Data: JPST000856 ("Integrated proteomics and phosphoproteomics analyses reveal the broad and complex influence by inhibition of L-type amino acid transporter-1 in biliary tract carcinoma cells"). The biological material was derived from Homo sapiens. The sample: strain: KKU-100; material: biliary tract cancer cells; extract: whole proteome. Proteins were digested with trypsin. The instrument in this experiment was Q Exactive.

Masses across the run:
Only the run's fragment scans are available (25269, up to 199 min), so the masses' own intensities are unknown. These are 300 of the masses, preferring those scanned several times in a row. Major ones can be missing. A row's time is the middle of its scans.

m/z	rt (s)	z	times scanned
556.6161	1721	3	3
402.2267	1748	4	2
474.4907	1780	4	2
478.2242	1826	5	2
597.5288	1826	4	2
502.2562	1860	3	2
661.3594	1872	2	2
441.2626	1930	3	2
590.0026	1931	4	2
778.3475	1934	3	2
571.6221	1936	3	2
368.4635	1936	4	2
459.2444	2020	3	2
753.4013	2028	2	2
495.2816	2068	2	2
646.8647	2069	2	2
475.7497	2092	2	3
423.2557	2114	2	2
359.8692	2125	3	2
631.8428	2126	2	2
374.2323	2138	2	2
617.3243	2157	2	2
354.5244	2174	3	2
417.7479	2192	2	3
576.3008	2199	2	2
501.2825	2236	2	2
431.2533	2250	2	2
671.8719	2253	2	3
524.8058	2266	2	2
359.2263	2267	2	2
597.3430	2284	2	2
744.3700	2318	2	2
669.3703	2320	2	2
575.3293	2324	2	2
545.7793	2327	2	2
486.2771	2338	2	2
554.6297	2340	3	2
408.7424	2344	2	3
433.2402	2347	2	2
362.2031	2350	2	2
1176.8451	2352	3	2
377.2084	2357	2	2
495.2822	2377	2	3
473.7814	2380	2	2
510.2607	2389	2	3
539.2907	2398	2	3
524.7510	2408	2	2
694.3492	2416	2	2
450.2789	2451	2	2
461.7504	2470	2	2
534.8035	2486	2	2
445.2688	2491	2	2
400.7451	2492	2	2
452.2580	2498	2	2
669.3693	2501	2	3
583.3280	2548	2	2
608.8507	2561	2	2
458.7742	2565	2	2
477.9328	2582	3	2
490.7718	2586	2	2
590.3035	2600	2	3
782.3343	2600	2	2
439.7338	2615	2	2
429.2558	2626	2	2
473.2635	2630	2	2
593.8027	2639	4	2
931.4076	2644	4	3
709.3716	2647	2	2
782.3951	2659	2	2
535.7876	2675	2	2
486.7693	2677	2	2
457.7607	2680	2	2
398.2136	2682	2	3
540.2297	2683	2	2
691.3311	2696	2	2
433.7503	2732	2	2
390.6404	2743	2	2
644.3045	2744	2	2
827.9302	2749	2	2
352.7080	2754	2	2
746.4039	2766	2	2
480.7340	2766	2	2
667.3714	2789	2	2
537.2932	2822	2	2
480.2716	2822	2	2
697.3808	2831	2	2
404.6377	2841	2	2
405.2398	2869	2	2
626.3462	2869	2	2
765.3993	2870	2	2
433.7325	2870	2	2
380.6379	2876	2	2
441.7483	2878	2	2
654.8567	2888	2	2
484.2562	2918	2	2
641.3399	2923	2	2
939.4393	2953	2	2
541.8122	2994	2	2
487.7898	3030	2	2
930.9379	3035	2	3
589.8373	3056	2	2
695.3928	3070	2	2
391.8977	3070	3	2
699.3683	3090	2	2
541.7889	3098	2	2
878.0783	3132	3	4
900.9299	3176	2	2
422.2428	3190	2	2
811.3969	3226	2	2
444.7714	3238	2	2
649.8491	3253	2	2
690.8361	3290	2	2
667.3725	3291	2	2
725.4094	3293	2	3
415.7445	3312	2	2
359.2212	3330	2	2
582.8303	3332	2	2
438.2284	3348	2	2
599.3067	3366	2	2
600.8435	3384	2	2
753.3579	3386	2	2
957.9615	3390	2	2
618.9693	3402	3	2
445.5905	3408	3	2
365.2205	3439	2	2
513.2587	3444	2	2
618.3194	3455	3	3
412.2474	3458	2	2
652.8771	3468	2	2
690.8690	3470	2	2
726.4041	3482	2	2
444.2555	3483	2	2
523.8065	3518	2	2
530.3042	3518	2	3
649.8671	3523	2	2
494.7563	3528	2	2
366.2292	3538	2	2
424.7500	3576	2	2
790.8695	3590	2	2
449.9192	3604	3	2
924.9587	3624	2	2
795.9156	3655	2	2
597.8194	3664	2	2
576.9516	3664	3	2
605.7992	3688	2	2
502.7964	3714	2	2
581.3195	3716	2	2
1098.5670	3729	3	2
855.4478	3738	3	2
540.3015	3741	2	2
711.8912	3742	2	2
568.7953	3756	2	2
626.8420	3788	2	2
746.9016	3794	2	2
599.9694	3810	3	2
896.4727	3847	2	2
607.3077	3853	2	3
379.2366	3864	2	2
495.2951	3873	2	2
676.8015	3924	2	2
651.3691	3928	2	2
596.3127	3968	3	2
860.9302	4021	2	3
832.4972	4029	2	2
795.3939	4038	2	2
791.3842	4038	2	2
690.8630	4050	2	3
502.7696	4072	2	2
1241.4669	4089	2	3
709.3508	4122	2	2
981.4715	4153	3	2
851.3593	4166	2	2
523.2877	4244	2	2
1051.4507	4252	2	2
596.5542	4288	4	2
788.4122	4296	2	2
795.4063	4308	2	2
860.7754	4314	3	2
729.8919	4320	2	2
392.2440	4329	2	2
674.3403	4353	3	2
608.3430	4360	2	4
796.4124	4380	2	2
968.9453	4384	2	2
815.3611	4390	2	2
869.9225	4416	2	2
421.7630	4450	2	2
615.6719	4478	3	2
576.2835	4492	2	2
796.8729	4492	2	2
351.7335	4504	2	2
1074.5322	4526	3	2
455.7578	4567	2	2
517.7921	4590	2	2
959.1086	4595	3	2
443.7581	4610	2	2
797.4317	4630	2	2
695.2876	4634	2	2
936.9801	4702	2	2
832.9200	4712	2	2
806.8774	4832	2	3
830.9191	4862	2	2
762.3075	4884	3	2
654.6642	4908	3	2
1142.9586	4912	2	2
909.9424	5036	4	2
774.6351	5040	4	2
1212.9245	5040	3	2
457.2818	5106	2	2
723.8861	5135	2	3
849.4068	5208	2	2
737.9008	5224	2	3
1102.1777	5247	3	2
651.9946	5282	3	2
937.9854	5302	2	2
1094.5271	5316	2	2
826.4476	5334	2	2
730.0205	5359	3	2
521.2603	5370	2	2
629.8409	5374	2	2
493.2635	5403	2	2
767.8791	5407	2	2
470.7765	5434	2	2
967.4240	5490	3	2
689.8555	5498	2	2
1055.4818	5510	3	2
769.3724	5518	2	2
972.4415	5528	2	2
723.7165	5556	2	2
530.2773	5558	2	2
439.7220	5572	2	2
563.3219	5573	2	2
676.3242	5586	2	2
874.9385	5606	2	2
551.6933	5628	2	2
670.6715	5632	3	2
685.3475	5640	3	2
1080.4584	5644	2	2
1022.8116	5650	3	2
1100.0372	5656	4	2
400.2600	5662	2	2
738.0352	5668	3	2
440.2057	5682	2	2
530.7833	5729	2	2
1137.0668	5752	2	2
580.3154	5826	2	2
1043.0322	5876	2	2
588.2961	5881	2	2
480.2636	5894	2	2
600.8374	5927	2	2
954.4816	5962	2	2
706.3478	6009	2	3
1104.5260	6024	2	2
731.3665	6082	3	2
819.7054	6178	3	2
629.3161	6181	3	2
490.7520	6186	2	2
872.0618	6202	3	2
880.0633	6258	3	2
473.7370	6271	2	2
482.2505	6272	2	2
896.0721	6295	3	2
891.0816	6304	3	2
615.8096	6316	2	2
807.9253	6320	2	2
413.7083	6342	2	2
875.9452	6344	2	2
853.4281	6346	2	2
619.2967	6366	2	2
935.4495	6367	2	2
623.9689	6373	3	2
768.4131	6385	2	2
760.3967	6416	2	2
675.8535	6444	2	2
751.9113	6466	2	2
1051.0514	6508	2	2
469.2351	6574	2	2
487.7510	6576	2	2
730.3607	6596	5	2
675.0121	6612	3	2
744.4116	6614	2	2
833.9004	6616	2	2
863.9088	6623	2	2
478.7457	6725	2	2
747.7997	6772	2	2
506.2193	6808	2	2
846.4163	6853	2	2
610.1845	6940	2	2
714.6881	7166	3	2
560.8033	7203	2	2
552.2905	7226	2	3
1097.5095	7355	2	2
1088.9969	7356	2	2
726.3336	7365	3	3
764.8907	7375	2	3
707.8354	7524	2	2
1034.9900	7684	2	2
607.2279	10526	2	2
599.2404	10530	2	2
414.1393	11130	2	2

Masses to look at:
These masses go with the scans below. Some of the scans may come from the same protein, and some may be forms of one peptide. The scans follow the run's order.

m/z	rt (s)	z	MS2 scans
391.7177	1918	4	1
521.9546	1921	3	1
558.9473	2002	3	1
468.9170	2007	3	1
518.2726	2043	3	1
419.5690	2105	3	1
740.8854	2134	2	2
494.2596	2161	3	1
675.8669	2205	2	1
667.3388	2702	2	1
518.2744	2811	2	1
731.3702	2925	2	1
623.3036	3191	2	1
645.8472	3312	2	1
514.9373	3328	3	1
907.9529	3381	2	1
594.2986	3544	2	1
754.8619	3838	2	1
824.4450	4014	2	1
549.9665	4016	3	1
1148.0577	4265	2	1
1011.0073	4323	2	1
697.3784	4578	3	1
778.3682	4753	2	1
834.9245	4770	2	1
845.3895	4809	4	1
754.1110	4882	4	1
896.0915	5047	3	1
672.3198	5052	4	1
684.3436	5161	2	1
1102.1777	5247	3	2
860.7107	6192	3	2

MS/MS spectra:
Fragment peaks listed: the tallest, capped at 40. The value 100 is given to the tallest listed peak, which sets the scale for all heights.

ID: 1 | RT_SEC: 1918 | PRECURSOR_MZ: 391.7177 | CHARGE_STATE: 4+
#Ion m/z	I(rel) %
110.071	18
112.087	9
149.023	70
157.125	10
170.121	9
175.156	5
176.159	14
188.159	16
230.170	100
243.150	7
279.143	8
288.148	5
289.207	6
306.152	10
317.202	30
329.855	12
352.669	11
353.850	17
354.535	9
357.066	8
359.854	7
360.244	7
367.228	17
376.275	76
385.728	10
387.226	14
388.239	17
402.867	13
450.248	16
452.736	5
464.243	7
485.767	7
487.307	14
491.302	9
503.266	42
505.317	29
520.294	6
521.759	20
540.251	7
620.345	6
Proposed peptides:
  [TMT6plex]-SADRREDEK[TMT6plex], probability 0.99
From: Sphingosine-1-phosphate phosphatase 1 (SGPP1, Q9BX95)
Peak identities: immonium R-NH3 (112.09); cleaved tag (230.17); a1 (289.21); b1 (317.20); b7+++ (353.85); y6+++ (354.54); a2 (360.24); y1 (376.28); b2 (388.24); b6-NH3++ (464.24); y2-H2O (487.31); b3 (503.27); y2 (505.32); b7-NH3++ (521.76); y3 (620.35)

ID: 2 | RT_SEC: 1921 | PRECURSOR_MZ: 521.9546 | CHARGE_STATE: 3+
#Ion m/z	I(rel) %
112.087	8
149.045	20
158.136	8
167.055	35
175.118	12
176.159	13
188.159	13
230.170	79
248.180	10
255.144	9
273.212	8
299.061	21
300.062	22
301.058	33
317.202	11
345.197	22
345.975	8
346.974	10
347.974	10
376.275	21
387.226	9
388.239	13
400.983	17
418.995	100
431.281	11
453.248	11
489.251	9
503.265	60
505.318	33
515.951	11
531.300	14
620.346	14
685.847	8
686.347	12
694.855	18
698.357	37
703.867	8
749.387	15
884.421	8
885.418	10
The same neutral mass as scan 1, at another charge and at about the same time. Shared peaks include scan 1's b1, b2, b3, y1, y2 and y3.
Proposed peptides:
  [TMT6plex]-SADRREDEK[TMT6plex], probability 0.99
From: Sphingosine-1-phosphate phosphatase 1 (SGPP1, Q9BX95)
Peak identities: immonium R-NH3 (112.09); cleaved tag (230.17); b1 (317.20); y1 (376.28); b2 (388.24); y5++ (453.25); b3 (503.27); y2 (505.32); precursor-H2O+++ (515.95); y6++ (531.30); y3 (620.35); y4 (749.39)

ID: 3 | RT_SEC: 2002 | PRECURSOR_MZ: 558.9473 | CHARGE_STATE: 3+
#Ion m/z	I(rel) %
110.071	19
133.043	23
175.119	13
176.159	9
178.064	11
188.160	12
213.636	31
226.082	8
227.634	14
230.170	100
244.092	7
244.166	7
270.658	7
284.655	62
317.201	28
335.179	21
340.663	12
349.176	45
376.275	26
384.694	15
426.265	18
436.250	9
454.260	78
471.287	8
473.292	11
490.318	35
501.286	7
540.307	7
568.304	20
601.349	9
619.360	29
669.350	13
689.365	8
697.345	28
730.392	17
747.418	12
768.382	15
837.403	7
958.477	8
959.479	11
Proposed peptides:
  [TMT6plex]-SHNEAC[Carbamidomethyl]QENK[TMT6plex], probability 0.99
From: Inner nuclear membrane protein Man1 (LEMD3, Q9Y2U8)
Peak identities: immonium H (110.07); immonium C(cam) (133.04); int(NE-H2O) (226.08); b2++ (227.63); cleaved tag (230.17); int(NE) (244.09); b3++ (284.66); b1 (317.20); b4-NH3++ (340.66); b4++ (349.18); y1 (376.28); b5++ (384.69); a2 (426.27); b2-H2O (436.25); b2 (454.26); y2-NH3 (473.29); y2 (490.32); a3 (540.31); b3 (568.30); y3-H2O (601.35); y3 (619.36); a4 (669.35); b4 (697.35); y4-NH3 (730.39); y4 (747.42); b5 (768.38)

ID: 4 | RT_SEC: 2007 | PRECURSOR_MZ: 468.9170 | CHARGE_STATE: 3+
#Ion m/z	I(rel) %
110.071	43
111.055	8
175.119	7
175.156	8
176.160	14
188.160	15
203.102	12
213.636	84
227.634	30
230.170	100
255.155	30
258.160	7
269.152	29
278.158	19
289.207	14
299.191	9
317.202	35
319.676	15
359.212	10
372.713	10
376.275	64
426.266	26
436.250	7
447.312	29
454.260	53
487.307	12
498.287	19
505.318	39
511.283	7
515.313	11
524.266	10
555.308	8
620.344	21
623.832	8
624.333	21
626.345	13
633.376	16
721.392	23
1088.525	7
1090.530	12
Proposed peptides:
  [TMT6plex]-SHTETDEK[TMT6plex], probability 0.99
From: PHD finger protein 21A (PHF21A, Q96BD5)
Peak identities: immonium H (110.07); b2++ (227.63); cleaved tag (230.17); b3-H2O++ (269.15); b3++ (278.16); a1 (289.21); b1 (317.20); y1 (376.28); a2 (426.27); b2-H2O (436.25); b2 (454.26); y2-H2O (487.31); y2 (505.32); b3 (555.31); y3 (620.34); y4 (721.39)

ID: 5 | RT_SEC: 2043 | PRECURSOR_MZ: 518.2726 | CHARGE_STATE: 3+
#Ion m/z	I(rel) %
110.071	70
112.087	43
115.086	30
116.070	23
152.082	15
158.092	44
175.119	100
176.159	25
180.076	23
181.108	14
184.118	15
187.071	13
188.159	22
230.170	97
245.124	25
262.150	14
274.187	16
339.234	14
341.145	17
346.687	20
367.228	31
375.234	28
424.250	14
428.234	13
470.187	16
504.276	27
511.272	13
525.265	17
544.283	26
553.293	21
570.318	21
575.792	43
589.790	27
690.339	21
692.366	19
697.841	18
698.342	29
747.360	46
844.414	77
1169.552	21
Proposed peptides:
  [TMT6plex]-HGERPGGEELSR, probability 0.99
From: rRNA methyltransferase 1, mitochondrial (MRM1, Q6IN84)
Peak identities: immonium H (110.07); immonium R-NH3 (112.09); y1-NH3 (158.09); y1 (175.12); b1++ (184.12); int(GE) (187.07); cleaved tag (230.17); y2-NH3 (245.12); y2 (262.15); a1 (339.23); int(PGGE) (341.15); b4-NH3++ (346.69); b1 (367.23); y3 (375.23); b2 (424.25); int(PGGEE) (470.19); y4 (504.28); b8++ (525.27); b3 (553.29); b9++ (589.79); y6 (690.34); b4-NH3 (692.37); y7 (747.36); y8 (844.41); y11-NH3 (1169.55)

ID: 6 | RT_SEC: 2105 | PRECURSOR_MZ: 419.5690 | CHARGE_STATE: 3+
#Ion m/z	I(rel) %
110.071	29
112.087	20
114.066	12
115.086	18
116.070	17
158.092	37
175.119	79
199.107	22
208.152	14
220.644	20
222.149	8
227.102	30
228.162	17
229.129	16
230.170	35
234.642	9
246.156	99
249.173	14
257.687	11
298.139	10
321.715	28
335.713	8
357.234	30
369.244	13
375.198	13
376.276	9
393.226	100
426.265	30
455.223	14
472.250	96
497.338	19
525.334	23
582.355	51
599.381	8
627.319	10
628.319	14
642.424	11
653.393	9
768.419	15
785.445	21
Proposed peptides:
  [TMT6plex]-RGVGADPEAR, probability 0.99
From: Ribosomal RNA processing protein 1 homolog A (RRP1, P56182)
Peak identities: immonium R-NH3 (112.09); y1-NH3 (158.09); y1 (175.12); int(PE-CO) (199.11); b2++ (222.15); int(PE) (227.10); y2-NH3 (229.13); cleaved tag (230.17); y2 (246.16); int(PEA) (298.14); b5++ (335.71); y3 (375.20); b6++ (393.23); b2-NH3 (426.27); y4-NH3 (455.22); y4 (472.25); b3-NH3 (525.33); b4-NH3 (582.36); b4 (599.38); b5-NH3 (653.39); b6-NH3 (768.42); b6 (785.45)

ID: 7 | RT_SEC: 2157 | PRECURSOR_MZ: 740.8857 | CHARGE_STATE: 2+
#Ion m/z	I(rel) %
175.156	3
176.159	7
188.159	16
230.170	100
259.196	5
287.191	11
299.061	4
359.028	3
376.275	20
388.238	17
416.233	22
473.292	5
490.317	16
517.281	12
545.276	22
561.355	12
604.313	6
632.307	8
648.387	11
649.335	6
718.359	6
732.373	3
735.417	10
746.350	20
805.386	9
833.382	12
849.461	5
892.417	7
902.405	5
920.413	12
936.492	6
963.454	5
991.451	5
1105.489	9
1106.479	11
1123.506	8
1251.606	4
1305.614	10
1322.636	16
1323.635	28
Proposed peptides:
  [TMT6plex]-GEESNSSANK[TMT6plex], probability 0.99
From: Alpha-soluble NSF attachment protein (NAPA, P54920) (or a close relative)
Peak identities: cleaved tag (230.17); a1 (259.20); b1 (287.19); y1 (376.28); a2 (388.24); b2 (416.23); y2-NH3 (473.29); y2 (490.32); a3 (517.28); b3 (545.28); y3 (561.36); a4 (604.31); b4 (632.31); y4 (648.39); a5 (718.36); precursor-NH3++ (732.37); y5 (735.42); b5 (746.35); a6 (805.39); b6 (833.38); y6 (849.46); a7 (892.42); b7-H2O (902.41); b7 (920.41); y7 (936.49); a8 (963.45); b8 (991.45); b9 (1105.49)

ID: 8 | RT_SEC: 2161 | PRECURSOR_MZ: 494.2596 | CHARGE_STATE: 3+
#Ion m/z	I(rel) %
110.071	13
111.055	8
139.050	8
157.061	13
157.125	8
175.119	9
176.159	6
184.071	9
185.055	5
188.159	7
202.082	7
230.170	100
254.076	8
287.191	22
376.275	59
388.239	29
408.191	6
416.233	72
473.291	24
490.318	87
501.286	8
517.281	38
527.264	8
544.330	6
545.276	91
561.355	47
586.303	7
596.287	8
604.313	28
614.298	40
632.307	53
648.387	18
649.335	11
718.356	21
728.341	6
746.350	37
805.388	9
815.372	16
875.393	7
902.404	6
The same neutral mass as scan 7, at another charge and at about the same time. Recurring here: that scan's b2, b3, b4, b5, y1, y2, y3 and y4.
Proposed peptides:
  [TMT6plex]-GEESNSSANK[TMT6plex], probability 0.99
From: Alpha-soluble NSF attachment protein (NAPA, P54920) (or a close relative)
Peak identities: int(SN-H2O) (184.07); int(SN) (202.08); cleaved tag (230.17); b1 (287.19); y1 (376.28); a2 (388.24); b2 (416.23); y2-NH3 (473.29); y2 (490.32); a3 (517.28); b3-H2O (527.26); y3-NH3 (544.33); b3 (545.28); y3 (561.36); a4 (604.31); b4-H2O (614.30); b4 (632.31); y4 (648.39); a5 (718.36); b5-H2O (728.34); b5 (746.35); b6-H2O (815.37); b7-H2O (902.40)

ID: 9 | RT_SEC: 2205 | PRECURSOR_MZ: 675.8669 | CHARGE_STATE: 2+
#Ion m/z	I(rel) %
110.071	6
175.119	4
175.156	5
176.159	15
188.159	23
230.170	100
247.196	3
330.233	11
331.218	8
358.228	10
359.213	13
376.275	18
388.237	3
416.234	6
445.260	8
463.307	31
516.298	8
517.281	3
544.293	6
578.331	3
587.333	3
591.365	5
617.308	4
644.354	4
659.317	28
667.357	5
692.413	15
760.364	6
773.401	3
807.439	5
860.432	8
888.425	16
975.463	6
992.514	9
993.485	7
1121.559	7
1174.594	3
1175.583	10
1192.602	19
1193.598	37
Proposed peptides:
  [TMT6plex]-QSAQEDSK[TMT6plex], probability 0.90
From: Zinc finger FYVE domain-containing protein 16 (ZFYVE16, Q7Z3T8)
Peak identities: cleaved tag (230.17); a1 (330.23); b1 (358.23); y1 (376.28); b2 (445.26); y2 (463.31); b3 (516.30); y3 (578.33); b4 (644.35); precursor-NH3++ (667.36); b5 (773.40); a6 (860.43); b6 (888.43); b7 (975.46)
Likely co-fragmented peptide: [TMT6plex]-EGQDTQSK[TMT6plex], charge 2, m/z 675.87; its peaks: b2 (416.23); b3 (544.29); y3 (591.37); b4 (659.32); y4 (692.41); b5 (760.36); y5 (807.44); y7 (992.51)

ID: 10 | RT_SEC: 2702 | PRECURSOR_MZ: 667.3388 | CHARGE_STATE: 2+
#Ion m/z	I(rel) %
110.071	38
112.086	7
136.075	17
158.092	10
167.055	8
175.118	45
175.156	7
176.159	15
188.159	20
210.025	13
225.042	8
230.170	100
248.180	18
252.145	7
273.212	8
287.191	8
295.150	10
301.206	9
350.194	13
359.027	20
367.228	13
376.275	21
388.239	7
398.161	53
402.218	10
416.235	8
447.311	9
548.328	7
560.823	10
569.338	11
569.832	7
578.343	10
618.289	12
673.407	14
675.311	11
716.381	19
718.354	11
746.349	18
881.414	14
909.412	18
Proposed peptides:
  [TMT6plex]-GESDGAYIHR, probability 0.99
From: Coiled-coil domain-containing protein 137 (CCDC137, Q6PK04)
Peak identities: immonium H (110.07); immonium R-NH3 (112.09); immonium Y (136.08); y1-NH3 (158.09); y1 (175.12); cleaved tag (230.17); b1 (287.19); y2-NH3 (295.15); a2 (388.24); b2 (416.24); b4 (618.29); b5 (675.31); y6 (716.38); a6 (718.35); b6 (746.35); a7 (881.41); b7 (909.41)

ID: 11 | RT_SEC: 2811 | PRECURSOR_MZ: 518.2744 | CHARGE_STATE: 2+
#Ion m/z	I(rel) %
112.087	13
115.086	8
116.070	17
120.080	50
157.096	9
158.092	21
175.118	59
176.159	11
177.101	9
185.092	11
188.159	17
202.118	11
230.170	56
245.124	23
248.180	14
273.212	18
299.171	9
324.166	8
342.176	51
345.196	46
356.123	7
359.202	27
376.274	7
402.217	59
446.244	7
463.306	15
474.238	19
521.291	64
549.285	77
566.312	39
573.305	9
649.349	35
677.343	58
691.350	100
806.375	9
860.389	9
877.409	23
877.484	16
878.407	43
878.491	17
Proposed peptides:
  [TMT6plex]-DGFQPSR, probability 0.95
From: Transferrin receptor protein 1 (TFRC, P02786)
Peak identities: immonium R-NH3 (112.09); immonium F (120.08); int(PS-CO) (157.10); y1-NH3 (158.09); y1 (175.12); int(PS) (185.09); cleaved tag (230.17); y2-NH3 (245.12); y3-NH3 (342.18); b1 (345.20); y3 (359.20); b2 (402.22); a3 (521.29); b3 (549.29); a4 (649.35); b4 (677.34); y6 (691.35)

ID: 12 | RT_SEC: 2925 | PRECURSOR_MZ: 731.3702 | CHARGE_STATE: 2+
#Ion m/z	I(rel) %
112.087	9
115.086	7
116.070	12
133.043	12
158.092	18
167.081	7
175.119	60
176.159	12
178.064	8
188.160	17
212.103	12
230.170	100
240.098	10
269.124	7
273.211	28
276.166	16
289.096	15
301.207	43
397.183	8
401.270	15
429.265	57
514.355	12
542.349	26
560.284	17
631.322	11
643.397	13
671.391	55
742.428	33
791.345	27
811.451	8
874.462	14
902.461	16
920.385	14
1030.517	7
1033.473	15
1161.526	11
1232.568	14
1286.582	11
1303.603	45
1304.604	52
Proposed peptides:
  [TMT6plex]-AQLEAC[Carbamidomethyl]QQER, probability 0.99
From: 2'-5'-oligoadenylate synthase 3 (OAS3, Q9Y6K5)
Peak identities: immonium R-NH3 (112.09); immonium C(cam) (133.04); y1-NH3 (158.09); y1 (175.12); cleaved tag (230.17); a1 (273.21); int(C[Carbamidomethyl]Q) (289.10); b1 (301.21); a2 (401.27); b2 (429.27); a3 (514.36); b3 (542.35); a4 (643.40); b4 (671.39); b5 (742.43); y6 (791.35); a6 (874.46); b6 (902.46); y7 (920.39); b7 (1030.52); y8 (1033.47); y9 (1161.53)

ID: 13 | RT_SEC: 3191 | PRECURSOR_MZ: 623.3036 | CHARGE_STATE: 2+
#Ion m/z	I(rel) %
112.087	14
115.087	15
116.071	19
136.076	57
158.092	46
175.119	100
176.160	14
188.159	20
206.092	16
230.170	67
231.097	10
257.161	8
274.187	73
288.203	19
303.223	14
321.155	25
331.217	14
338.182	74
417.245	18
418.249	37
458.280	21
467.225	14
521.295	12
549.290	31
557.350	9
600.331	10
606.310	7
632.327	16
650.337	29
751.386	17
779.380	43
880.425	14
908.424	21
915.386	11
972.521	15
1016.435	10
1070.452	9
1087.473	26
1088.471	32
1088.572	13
Proposed peptides:
  [TMT6plex]-TSMTEEYR, probability 0.99
From: Far upstream element-binding protein 2 (KHSRP, Q92945)
Peak identities: immonium R-NH3 (112.09); immonium Y (136.08); y1-NH3 (158.09); y1 (175.12); cleaved tag (230.17); int(TE) (231.10); a1 (303.22); y2-NH3 (321.16); b1 (331.22); y2 (338.18); b2 (418.25); y3 (467.23); a3 (521.30); b3 (549.29); b4-H2O (632.33); b4 (650.34); a5 (751.39); b5 (779.38); a6 (880.43); b6 (908.42); y7 (915.39)

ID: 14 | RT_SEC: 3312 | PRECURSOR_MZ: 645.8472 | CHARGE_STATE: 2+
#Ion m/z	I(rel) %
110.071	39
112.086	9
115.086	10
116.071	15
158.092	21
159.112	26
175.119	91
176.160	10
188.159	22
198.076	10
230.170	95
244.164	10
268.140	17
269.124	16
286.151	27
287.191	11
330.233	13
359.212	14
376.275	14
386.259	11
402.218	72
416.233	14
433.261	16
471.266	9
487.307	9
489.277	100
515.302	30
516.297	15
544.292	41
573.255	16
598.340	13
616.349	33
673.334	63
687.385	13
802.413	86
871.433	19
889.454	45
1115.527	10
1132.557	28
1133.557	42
Proposed peptides:
  [TMT6plex]-GDLTADSVQR, probability 0.99
From: Guided entry of tail-anchored proteins factor CAMLG (CAMLG, P49069)
Peak identities: immonium R-NH3 (112.09); y1-NH3 (158.09); y1 (175.12); cleaved tag (230.17); y2-NH3 (286.15); b1 (287.19); b2 (402.22); y4-H2O (471.27); a3 (487.31); y4 (489.28); b3 (515.30); b4-H2O (598.34); b4 (616.35); b5 (687.39); b6 (802.41); b7-H2O (871.43)

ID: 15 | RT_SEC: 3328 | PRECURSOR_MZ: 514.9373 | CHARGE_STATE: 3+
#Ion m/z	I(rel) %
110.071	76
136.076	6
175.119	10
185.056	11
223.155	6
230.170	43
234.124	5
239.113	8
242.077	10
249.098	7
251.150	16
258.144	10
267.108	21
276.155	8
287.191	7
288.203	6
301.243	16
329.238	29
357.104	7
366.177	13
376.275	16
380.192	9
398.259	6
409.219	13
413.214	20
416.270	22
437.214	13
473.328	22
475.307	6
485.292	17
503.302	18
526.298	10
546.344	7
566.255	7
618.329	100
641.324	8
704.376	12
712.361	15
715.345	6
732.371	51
Proposed peptides: unassigned

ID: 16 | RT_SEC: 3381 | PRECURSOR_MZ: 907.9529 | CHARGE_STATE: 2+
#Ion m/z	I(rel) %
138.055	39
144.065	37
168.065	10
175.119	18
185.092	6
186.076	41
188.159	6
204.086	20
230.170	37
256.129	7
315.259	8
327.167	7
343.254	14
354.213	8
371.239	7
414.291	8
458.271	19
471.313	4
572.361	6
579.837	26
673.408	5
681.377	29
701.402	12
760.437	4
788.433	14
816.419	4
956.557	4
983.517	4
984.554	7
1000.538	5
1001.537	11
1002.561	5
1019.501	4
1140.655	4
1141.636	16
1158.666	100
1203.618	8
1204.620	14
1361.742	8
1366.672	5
Proposed peptides:
  [TMT6plex]-LAGTESPVREEPGED, probability 0.85
  other, probability 0.15
From: Transferrin receptor protein 1 (TFRC, P02786)
Peak identities: cleaved tag (230.17); a1 (315.26); b1 (343.25); b2 (414.29); b3 (471.31); b4 (572.36); a5 (673.41); b5 (701.40); a6 (760.44); b6 (788.43); a8 (956.56); b8 (984.55); b9 (1140.66)

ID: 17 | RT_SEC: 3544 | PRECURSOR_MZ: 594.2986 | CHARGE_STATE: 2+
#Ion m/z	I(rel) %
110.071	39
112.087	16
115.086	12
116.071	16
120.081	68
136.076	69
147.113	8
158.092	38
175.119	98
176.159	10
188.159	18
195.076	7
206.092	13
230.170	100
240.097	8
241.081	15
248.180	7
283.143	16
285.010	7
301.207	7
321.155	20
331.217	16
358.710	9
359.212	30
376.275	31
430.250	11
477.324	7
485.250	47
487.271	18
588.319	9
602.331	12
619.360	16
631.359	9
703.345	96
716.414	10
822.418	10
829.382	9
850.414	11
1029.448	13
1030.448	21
Proposed peptides:
  [TMT6plex]-EQTDFYR, probability 0.99
From: Chromodomain-helicase-DNA-binding protein 8 (CHD8, Q9HCK8)
Peak identities: immonium R-NH3 (112.09); immonium F (120.08); immonium Y (136.08); y1-NH3 (158.09); y1 (175.12); cleaved tag (230.17); y2-NH3 (321.16); a1 (331.22); b1 (359.21); y3 (485.25); b2 (487.27); b3 (588.32); b4 (703.35); a5 (822.42); y6 (829.38); b5 (850.41)

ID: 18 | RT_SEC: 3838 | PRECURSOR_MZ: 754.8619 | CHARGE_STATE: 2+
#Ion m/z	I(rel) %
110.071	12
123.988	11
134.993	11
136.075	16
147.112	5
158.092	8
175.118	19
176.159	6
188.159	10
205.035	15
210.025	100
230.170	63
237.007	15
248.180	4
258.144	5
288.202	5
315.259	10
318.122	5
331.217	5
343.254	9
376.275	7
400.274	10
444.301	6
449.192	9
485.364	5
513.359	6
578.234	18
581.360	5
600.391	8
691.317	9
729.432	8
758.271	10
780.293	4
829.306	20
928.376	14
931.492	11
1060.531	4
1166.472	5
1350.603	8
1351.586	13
Proposed peptides:
  [TMT6plex]-LGLSESDENC[Carbamidomethyl]R, probability 0.99
From: Ubiquitin carboxyl-terminal hydrolase 24 (USP24, Q9UPU5)
Peak identities: y1-NH3 (158.09); y1 (175.12); cleaved tag (230.17); int(GLS) (258.14); a1 (315.26); y2-NH3 (318.12); b1 (343.25); b2 (400.27); y3 (449.19); a3 (485.36); b3 (513.36); y4 (578.23); b4 (600.39); b5 (729.43); y6 (780.29); b7 (931.49); b8 (1060.53); y10 (1166.47)

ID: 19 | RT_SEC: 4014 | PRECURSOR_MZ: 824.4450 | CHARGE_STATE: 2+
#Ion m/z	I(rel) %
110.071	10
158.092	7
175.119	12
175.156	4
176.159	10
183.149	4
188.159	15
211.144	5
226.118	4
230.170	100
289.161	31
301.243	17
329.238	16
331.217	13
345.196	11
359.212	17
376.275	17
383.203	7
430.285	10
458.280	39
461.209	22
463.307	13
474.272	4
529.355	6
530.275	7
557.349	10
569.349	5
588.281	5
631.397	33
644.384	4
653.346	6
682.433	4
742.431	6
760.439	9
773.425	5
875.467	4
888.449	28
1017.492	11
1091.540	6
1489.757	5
Proposed peptides:
  [TMT6plex]-VEVSEDEPASK[TMT6plex], probability 0.99
From: Surfeit locus protein 6 (SURF6, O75683)
Peak identities: cleaved tag (230.17); a1 (301.24); b1 (329.24); y1 (376.28); a2 (430.29); b2 (458.28); y2 (463.31); a3 (529.36); b3 (557.35); y4 (631.40); b4 (644.38); y5-H2O (742.43); y5 (760.44); b5 (773.43); y6 (875.47); b6 (888.45); b7 (1017.49); y8 (1091.54)

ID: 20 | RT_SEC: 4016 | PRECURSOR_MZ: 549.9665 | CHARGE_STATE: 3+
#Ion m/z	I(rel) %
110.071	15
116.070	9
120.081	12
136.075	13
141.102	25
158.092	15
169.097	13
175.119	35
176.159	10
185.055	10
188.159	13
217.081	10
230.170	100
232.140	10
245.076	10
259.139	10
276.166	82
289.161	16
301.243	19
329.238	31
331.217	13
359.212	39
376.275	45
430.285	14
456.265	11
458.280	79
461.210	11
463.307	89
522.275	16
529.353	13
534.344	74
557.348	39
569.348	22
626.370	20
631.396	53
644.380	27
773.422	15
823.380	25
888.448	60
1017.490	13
The same neutral mass as scan 19, in a different charge state and at about the same time. The peaks in common include scan 19's b3, b4, b5, b6, b7, y1, y2 and y4.
Proposed peptides:
  [TMT6plex]-VEVSEDEPASK[TMT6plex], probability 0.99
From: Surfeit locus protein 6 (SURF6, O75683)
Peak identities: int(PA-CO) (141.10); int(PA) (169.10); int(SE) (217.08); cleaved tag (230.17); int(ED) (245.08); a1 (301.24); b1 (329.24); y1 (376.28); a2 (430.29); b2 (458.28); y2 (463.31); a3 (529.35); y3 (534.34); b3 (557.35); b4-H2O (626.37); y4 (631.40); b4 (644.38); b5 (773.42); b6 (888.45); b7 (1017.49)

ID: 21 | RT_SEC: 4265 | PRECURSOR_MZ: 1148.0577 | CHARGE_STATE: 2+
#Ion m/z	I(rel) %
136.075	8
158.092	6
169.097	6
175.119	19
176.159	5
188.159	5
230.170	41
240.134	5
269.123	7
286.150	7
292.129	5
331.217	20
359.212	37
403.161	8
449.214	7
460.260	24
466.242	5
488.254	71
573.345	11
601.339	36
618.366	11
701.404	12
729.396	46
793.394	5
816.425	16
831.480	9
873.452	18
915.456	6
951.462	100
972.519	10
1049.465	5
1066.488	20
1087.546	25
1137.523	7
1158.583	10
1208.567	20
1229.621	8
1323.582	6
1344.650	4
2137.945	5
Proposed peptides:
  [TMT6plex]-EELQSGVDAAN[Deamidated]SAAQQYQR, probability 0.99
From: Ras GTPase-activating-like protein IQGAP1 (IQGAP1, P46940)
Peak identities: immonium Y (136.08); y1-NH3 (158.09); y1 (175.12); cleaved tag (230.17); y2-NH3 (286.15); int(QY) (292.13); a1 (331.22); b1 (359.21); y3-NH3 (449.21); a2 (460.26); y3 (466.24); b2 (488.25); a3 (573.35); b3 (601.34); a4 (701.40); b4 (729.40); y6 (793.39); b5 (816.43); b6 (873.45); y8 (951.46); b7 (972.52); y9-NH3 (1049.47); y9 (1066.49); b8 (1087.55); y10 (1137.52); b9 (1158.58); y11 (1208.57); b10 (1229.62); y12 (1323.58); b11 (1344.65)

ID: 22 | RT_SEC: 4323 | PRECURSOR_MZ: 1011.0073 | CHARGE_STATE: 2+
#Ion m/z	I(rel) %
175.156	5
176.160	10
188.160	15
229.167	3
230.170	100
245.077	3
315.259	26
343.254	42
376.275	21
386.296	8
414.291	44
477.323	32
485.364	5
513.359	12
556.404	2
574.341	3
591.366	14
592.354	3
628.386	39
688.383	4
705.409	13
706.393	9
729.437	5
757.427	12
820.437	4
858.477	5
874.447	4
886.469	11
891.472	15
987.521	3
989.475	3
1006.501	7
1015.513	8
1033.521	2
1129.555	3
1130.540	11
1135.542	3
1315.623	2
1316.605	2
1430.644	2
Proposed peptides:
  [TMT6plex]-LAVDEEEN[Deamidated]ADNNTK[TMT6plex], probability 0.99
From: Transferrin receptor protein 1 (TFRC, P02786)
Peak identities: cleaved tag (230.17); int(DE) (245.08); a1 (315.26); b1 (343.25); y1 (376.28); a2 (386.30); b2 (414.29); y2 (477.32); a3 (485.36); b3 (513.36); y3-NH3 (574.34); y3 (591.37); b4 (628.39); y4-NH3 (688.38); y4 (705.41); a5 (729.44); b5 (757.43); y5 (820.44); a6 (858.48); y6-NH3 (874.45); b6 (886.47); y6 (891.47); a7 (987.52); y7-NH3 (989.48); y7 (1006.50); b7 (1015.51); b8 (1130.54); y8 (1135.54); b10 (1316.61); b11 (1430.64)

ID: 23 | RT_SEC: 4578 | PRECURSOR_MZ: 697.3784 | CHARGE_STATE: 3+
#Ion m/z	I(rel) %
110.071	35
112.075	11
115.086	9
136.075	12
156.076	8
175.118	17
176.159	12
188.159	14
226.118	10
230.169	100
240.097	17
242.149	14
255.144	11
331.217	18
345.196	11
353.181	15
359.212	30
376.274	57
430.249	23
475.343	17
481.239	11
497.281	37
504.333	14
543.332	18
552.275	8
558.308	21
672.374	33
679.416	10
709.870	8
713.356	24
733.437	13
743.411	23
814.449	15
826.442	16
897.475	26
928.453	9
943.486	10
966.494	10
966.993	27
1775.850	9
Proposed peptides:
  [TMT6plex]-EALEAAEREETQQK[TMT6plex], probability 0.99
From: Homer protein homolog 3 (HOMER3, Q9NSC5)
Peak identities: cleaved tag (230.17); a1 (331.22); b1 (359.21); y1 (376.27); b2 (430.25); y2 (504.33); b3 (543.33); b4 (672.37); y10++ (709.87); y4 (733.44); b5 (743.41); b6 (814.45); b7 (943.49)

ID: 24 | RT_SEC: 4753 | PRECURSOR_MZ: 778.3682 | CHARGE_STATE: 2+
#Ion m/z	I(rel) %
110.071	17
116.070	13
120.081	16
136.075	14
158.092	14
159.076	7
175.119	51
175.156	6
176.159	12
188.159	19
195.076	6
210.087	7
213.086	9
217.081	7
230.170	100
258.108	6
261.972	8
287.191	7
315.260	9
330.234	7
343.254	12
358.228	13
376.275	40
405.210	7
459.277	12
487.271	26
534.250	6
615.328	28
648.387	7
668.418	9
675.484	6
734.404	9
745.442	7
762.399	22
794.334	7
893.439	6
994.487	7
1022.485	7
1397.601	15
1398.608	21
Proposed peptides:
  [TMT6plex]-GAEQFMEETER, probability 0.99
From: T-complex protein 1 subunit eta (CCT7, Q99832)
Peak identities: immonium F (120.08); y1-NH3 (158.09); y1 (175.12); cleaved tag (230.17); b1 (287.19); a2 (330.23); b2 (358.23); y3 (405.21); a3 (459.28); b3 (487.27); y4 (534.25); b4 (615.33); a5 (734.40); b5 (762.40); y6 (794.33); b6 (893.44); a7 (994.49); b7 (1022.49)

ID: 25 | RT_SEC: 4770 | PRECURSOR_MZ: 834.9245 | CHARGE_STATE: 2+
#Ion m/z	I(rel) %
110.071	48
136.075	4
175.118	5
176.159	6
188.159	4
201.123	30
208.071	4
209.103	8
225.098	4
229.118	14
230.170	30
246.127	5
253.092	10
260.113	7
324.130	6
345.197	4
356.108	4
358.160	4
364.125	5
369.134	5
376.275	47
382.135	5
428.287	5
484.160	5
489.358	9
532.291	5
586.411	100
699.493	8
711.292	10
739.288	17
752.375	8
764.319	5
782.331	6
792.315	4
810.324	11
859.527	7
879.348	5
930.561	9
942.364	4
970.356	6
Proposed peptides:
  DLEEDHAC[Carbamidomethyl]IPIK[TMT6plex], probability 0.99
From: Elongation factor 2 (EEF2, P13639)
Peak identities: immonium H (110.07); a2 (201.12); int(HA) (209.10); int(DH-CO) (225.10); b2 (229.12); cleaved tag (230.17); int(DH) (253.09); int(DHA) (324.13); b3 (358.16); int(EDH-H2O) (364.13); int(HAC[Carbamidomethyl]) (369.13); y1 (376.28); int(EDH) (382.14); int(DHAC[Carbamidomethyl]) (484.16); y2 (489.36); y3 (586.41); y4 (699.49); a6 (711.29); b6 (739.29); a7 (782.33); b7-H2O (792.32); b7 (810.32); y5 (859.53); y6 (930.56); a8 (942.36); b8 (970.36)

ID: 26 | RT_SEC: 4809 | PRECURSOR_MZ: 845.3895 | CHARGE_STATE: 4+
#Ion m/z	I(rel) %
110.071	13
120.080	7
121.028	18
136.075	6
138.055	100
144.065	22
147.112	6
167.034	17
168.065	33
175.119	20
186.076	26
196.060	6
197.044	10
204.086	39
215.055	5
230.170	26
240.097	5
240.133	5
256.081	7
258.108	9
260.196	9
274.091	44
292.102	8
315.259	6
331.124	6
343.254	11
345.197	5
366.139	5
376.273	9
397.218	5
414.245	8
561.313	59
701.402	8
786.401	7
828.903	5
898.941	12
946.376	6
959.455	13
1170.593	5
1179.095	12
Proposed peptides: unassigned

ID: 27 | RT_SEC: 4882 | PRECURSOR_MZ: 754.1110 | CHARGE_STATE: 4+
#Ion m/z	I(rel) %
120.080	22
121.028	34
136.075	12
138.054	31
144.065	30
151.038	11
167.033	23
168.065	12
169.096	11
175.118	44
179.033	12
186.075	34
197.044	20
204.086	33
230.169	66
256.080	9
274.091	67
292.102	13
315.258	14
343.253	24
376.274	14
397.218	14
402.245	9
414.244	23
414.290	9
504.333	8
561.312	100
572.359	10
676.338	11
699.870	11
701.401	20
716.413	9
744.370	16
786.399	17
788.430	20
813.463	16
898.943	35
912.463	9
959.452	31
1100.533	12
Proposed peptides:
  [TMT6plex]-LAGTESPVREEPGEDFPAAR + O-linked sugar of composition HexNAc1Hex1NeuAc1 (+656.228 Da) (site open), probability 0.90
From: Transferrin receptor protein 1 (TFRC, P02786)
Peak identities: immonium F (120.08); ox HexNAc fragment (138.05); ox HexNAc fragment (144.07); ox HexNAc-2H2O (168.07); int(PA) (169.10); y1 (175.12); ox HexNAc-H2O (186.08); ox HexNAc (204.09); cleaved tag (230.17); ox NeuAc-H2O (274.09); ox NeuAc (292.10); a1 (315.26); b1 (343.25); y4-NH3 (397.22); y4 (414.24); b2 (414.29); y5 (561.31); b4 (572.36); y6 (676.34); b11++ (699.87); b5 (701.40); Y0+++ (786.40); b6 (788.43); b15++ (898.94); y9 (959.45)

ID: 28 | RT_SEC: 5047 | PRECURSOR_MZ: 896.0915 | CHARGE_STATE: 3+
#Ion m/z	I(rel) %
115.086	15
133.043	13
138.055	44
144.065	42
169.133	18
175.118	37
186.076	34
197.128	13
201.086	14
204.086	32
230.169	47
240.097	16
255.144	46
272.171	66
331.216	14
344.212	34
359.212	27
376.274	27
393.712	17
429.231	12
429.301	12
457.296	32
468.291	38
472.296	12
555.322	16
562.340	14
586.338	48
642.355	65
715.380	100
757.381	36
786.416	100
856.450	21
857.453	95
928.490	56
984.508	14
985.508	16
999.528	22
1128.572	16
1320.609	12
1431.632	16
Proposed peptides:
  [TMT6plex]-NLEEAAAAEQGGGC[Carbamidomethyl]DQVDSSPVPR, probability 0.99
From: Inner nuclear membrane protein Man1 (LEMD3, Q9Y2U8)
Peak identities: immonium C(cam) (133.04); int(PV-CO) (169.13); y1 (175.12); int(PV) (197.13); int(EA) (201.09); cleaved tag (230.17); y2-NH3 (255.14); y2 (272.17); b1 (344.21); a2 (429.30); b2 (457.30); y4 (468.29); y5 (555.32); b3 (586.34); y6 (642.36); b4 (715.38); y7 (757.38); b5 (786.42); y8 (856.45); b6 (857.45); b7 (928.49); y9 (984.51); y9 M+1 (985.51); b8 (999.53); b9 (1128.57)

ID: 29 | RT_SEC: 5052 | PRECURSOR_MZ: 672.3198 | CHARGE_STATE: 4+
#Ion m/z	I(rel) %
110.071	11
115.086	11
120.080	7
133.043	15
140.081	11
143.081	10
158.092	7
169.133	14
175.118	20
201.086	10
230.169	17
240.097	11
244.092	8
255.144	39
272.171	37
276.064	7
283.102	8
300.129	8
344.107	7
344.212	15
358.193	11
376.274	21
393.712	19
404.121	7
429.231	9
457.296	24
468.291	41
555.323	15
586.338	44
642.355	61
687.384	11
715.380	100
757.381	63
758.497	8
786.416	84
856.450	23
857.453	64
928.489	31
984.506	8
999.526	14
The same neutral mass as scan 28, at another charge and at about the same time. The peaks in common include that scan's y1, y2, y4, y5, y6, y7, y8 and y9.
Proposed peptides:
  [TMT6plex]-NLEEAAAAEQGGGC[Carbamidomethyl]DQVDSSPVPR, probability 0.99
From: Inner nuclear membrane protein Man1 (LEMD3, Q9Y2U8)
Peak identities: int(AA-CO) (115.09); immonium C(cam) (133.04); int(AA) (143.08); y1-NH3 (158.09); y1 (175.12); int(EA) (201.09); cleaved tag (230.17); int(DQ) (244.09); y2-NH3 (255.14); y2 (272.17); int(C[Carbamidomethyl]D) (276.06); int(QGGG) (300.13); b1 (344.21); int(C[Carbamidomethyl]DQ) (404.12); b2 (457.30); y4 (468.29); y5 (555.32); b3 (586.34); y6 (642.36); a4 (687.38); b4 (715.38); y7 (757.38); b5 (786.42); y8 (856.45); b6 (857.45); b7 (928.49); y9 (984.51); b8 (999.53)

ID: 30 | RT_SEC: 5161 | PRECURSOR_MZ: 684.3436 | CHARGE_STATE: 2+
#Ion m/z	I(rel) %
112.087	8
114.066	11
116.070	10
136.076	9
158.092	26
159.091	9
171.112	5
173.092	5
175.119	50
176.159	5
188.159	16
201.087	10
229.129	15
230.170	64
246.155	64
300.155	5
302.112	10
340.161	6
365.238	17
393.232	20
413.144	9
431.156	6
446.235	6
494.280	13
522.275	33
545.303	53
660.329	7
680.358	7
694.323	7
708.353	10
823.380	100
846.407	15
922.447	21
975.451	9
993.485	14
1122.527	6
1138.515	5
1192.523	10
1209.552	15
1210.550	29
Proposed peptides:
  [TMT6plex]-YEWDVAEAR, probability 0.99
From: Elongation factor 2 (EEF2, P13639)
Peak identities: immonium R-NH3 (112.09); immonium Y (136.08); y1-NH3 (158.09); immonium W (159.09); int(VA) (171.11); int(AE-CO) (173.09); y1 (175.12); int(AE) (201.09); y2-NH3 (229.13); cleaved tag (230.17); y2 (246.16); int(VAE) (300.16); int(WD) (302.11); a1 (365.24); b1 (393.23); int(EWD-H2O) (413.14); int(EWD) (431.16); y4 (446.24); a2 (494.28); b2 (522.28); y5 (545.30); y6 (660.33); a3 (680.36); b3 (708.35); b4 (823.38); y7 (846.41); b5 (922.45); y8 (975.45); b6 (993.49); b7 (1122.53)

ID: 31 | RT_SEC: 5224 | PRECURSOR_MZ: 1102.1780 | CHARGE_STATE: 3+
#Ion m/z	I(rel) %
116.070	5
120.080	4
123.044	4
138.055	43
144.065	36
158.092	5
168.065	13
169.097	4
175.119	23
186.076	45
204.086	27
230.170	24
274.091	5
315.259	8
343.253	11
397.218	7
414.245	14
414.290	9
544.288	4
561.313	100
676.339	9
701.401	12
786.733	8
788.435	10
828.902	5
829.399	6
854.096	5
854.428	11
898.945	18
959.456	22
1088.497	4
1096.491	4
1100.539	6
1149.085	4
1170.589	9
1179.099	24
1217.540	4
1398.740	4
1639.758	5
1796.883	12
Proposed peptides:
  [TMT6plex]-LAGTESPVREEPGEDFPAAR plus O-linked sugar of composition HexNAc1Hex1NeuAc2 (+947.323 Da), site not determined, probability 0.90
From: Transferrin receptor protein 1 (TFRC, P02786)
Peak identities: immonium F (120.08); ox HexNAc fragment (138.06); ox HexNAc fragment (144.07); y1-NH3 (158.09); ox HexNAc-2H2O (168.07); int(PA) (169.10); y1 (175.12); ox HexNAc-H2O (186.08); ox HexNAc (204.09); cleaved tag (230.17); ox NeuAc-H2O (274.09); a1 (315.26); b1 (343.25); y4-NH3 (397.22); y4 (414.25); b2 (414.29); y5-NH3 (544.29); y5 (561.31); y6 (676.34); b5 (701.40); b6 (788.44); y15++ (828.90); y15++ M+1 (829.40); Y1+++ (854.10); Y1+++ M+1 (854.43); b15++ (898.95); y9 (959.46); y10 (1088.50); Y0++ (1179.10); y11 (1217.54); b11 (1398.74); y15-NH3 (1639.76); b15 (1796.88)

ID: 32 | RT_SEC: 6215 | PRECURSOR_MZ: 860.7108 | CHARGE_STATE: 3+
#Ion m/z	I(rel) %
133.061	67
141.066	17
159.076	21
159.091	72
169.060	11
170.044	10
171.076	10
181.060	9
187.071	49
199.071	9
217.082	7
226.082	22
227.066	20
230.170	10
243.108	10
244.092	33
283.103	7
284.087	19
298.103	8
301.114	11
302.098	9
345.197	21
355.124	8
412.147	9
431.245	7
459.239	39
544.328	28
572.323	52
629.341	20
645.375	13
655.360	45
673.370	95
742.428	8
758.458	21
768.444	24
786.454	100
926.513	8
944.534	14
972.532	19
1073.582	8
Proposed peptides:
  [TMT6plex]-DNLTLWTSENQGDEGDAGEGEN, probability 0.90
From: 14-3-3 protein beta/alpha (YWHAB, P31946)
Peak identities: y1 (133.06); int(EG-CO) (159.08); immonium W (159.09); int(EG-H2O) (169.06); int(EG) (187.07); int(SE-H2O) (199.07); int(SE) (217.08); cleaved tag (230.17); int(NQ) (243.11); y2-H2O (244.09); y3-H2O (301.11); y3-NH3 (302.10); b1 (345.20); a2 (431.25); b2 (459.24); a3 (544.33); b3 (572.32); a4 (645.38); b4-H2O (655.36); b4 (673.37); a5 (758.46); b5-H2O (768.44); b5 (786.45); a6 (944.53); b6 (972.53); b7 (1073.58)

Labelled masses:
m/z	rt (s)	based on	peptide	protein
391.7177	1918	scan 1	[TMT6plex]-SADRREDEK[TMT6plex]	SGPP1
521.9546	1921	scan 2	[TMT6plex]-SADRREDEK[TMT6plex]	SGPP1
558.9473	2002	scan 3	[TMT6plex]-SHNEAC[Carbamidomethyl]QENK[TMT6plex]	LEMD3
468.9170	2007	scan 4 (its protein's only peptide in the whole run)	[TMT6plex]-SHTETDEK[TMT6plex]	PHF21A (rests on one peptide)
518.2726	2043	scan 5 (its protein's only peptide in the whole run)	[TMT6plex]-HGERPGGEELSR	MRM1 (rests on one peptide)
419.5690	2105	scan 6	[TMT6plex]-RGVGADPEAR	RRP1
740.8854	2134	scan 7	[TMT6plex]-GEESNSSANK[TMT6plex]	NAPA (or a close relative)
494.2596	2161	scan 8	[TMT6plex]-GEESNSSANK[TMT6plex]	NAPA (or a close relative)
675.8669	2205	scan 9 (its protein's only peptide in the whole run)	[TMT6plex]-QSAQEDSK[TMT6plex]	ZFYVE16 (rests on one peptide)
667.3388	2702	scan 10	[TMT6plex]-GESDGAYIHR	CCDC137
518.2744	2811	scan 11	[TMT6plex]-DGFQPSR	TFRC
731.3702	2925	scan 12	[TMT6plex]-AQLEAC[Carbamidomethyl]QQER	OAS3
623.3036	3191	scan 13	[TMT6plex]-TSMTEEYR	KHSRP
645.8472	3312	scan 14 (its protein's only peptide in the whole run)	[TMT6plex]-GDLTADSVQR	CAMLG (rests on one peptide)
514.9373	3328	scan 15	no label	-
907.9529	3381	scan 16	[TMT6plex]-LAGTESPVREEPGED	TFRC
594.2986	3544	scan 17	[TMT6plex]-EQTDFYR	CHD8
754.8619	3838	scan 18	[TMT6plex]-LGLSESDENC[Carbamidomethyl]R	USP24
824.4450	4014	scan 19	[TMT6plex]-VEVSEDEPASK[TMT6plex]	SURF6
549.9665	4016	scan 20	[TMT6plex]-VEVSEDEPASK[TMT6plex]	SURF6
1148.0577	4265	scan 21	[TMT6plex]-EELQSGVDAAN[Deamidated]SAAQQYQR	IQGAP1
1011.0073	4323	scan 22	[TMT6plex]-LAVDEEEN[Deamidated]ADNNTK[TMT6plex]	TFRC
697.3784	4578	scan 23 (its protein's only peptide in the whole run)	[TMT6plex]-EALEAAEREETQQK[TMT6plex]	HOMER3 (rests on one peptide)
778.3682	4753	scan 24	[TMT6plex]-GAEQFMEETER	CCT7
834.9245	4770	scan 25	DLEEDHAC[Carbamidomethyl]IPIK[TMT6plex]	EEF2
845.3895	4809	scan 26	no label	-
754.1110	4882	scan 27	[TMT6plex]-LAGTESPVREEPGEDFPAAR, carrying O-linked sugar of composition HexNAc1Hex1NeuAc1 (+656.228 Da) at an undetermined site	TFRC
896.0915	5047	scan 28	[TMT6plex]-NLEEAAAAEQGGGC[Carbamidomethyl]DQVDSSPVPR	LEMD3
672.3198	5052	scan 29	[TMT6plex]-NLEEAAAAEQGGGC[Carbamidomethyl]DQVDSSPVPR	LEMD3
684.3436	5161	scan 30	[TMT6plex]-YEWDVAEAR	EEF2
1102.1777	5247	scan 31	[TMT6plex]-LAGTESPVREEPGEDFPAAR with O-linked sugar of composition HexNAc1Hex1NeuAc2 (+947.323 Da); the site is not settled	TFRC
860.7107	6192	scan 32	[TMT6plex]-DNLTLWTSENQGDEGDAGEGEN	YWHAB

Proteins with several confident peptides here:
- Scans 3, 28 and 29: 2 peptides of Inner nuclear membrane protein Man1 (LEMD3, Q9Y2U8). These scans cover residues 333-356 and 679-688 of its 911 residues.
- Scans 11, 16, 22, 27 and 31: 4 peptides of Transferrin receptor protein 1 (TFRC, P02786). These scans cover residues 40-53, 101-120 and 440-446 of its 760 residues.
- Scans 25 and 30: 2 peptides of Elongation factor 2 (EEF2, P13639). These scans cover residues 560-571 and 639-647 of its 858 residues.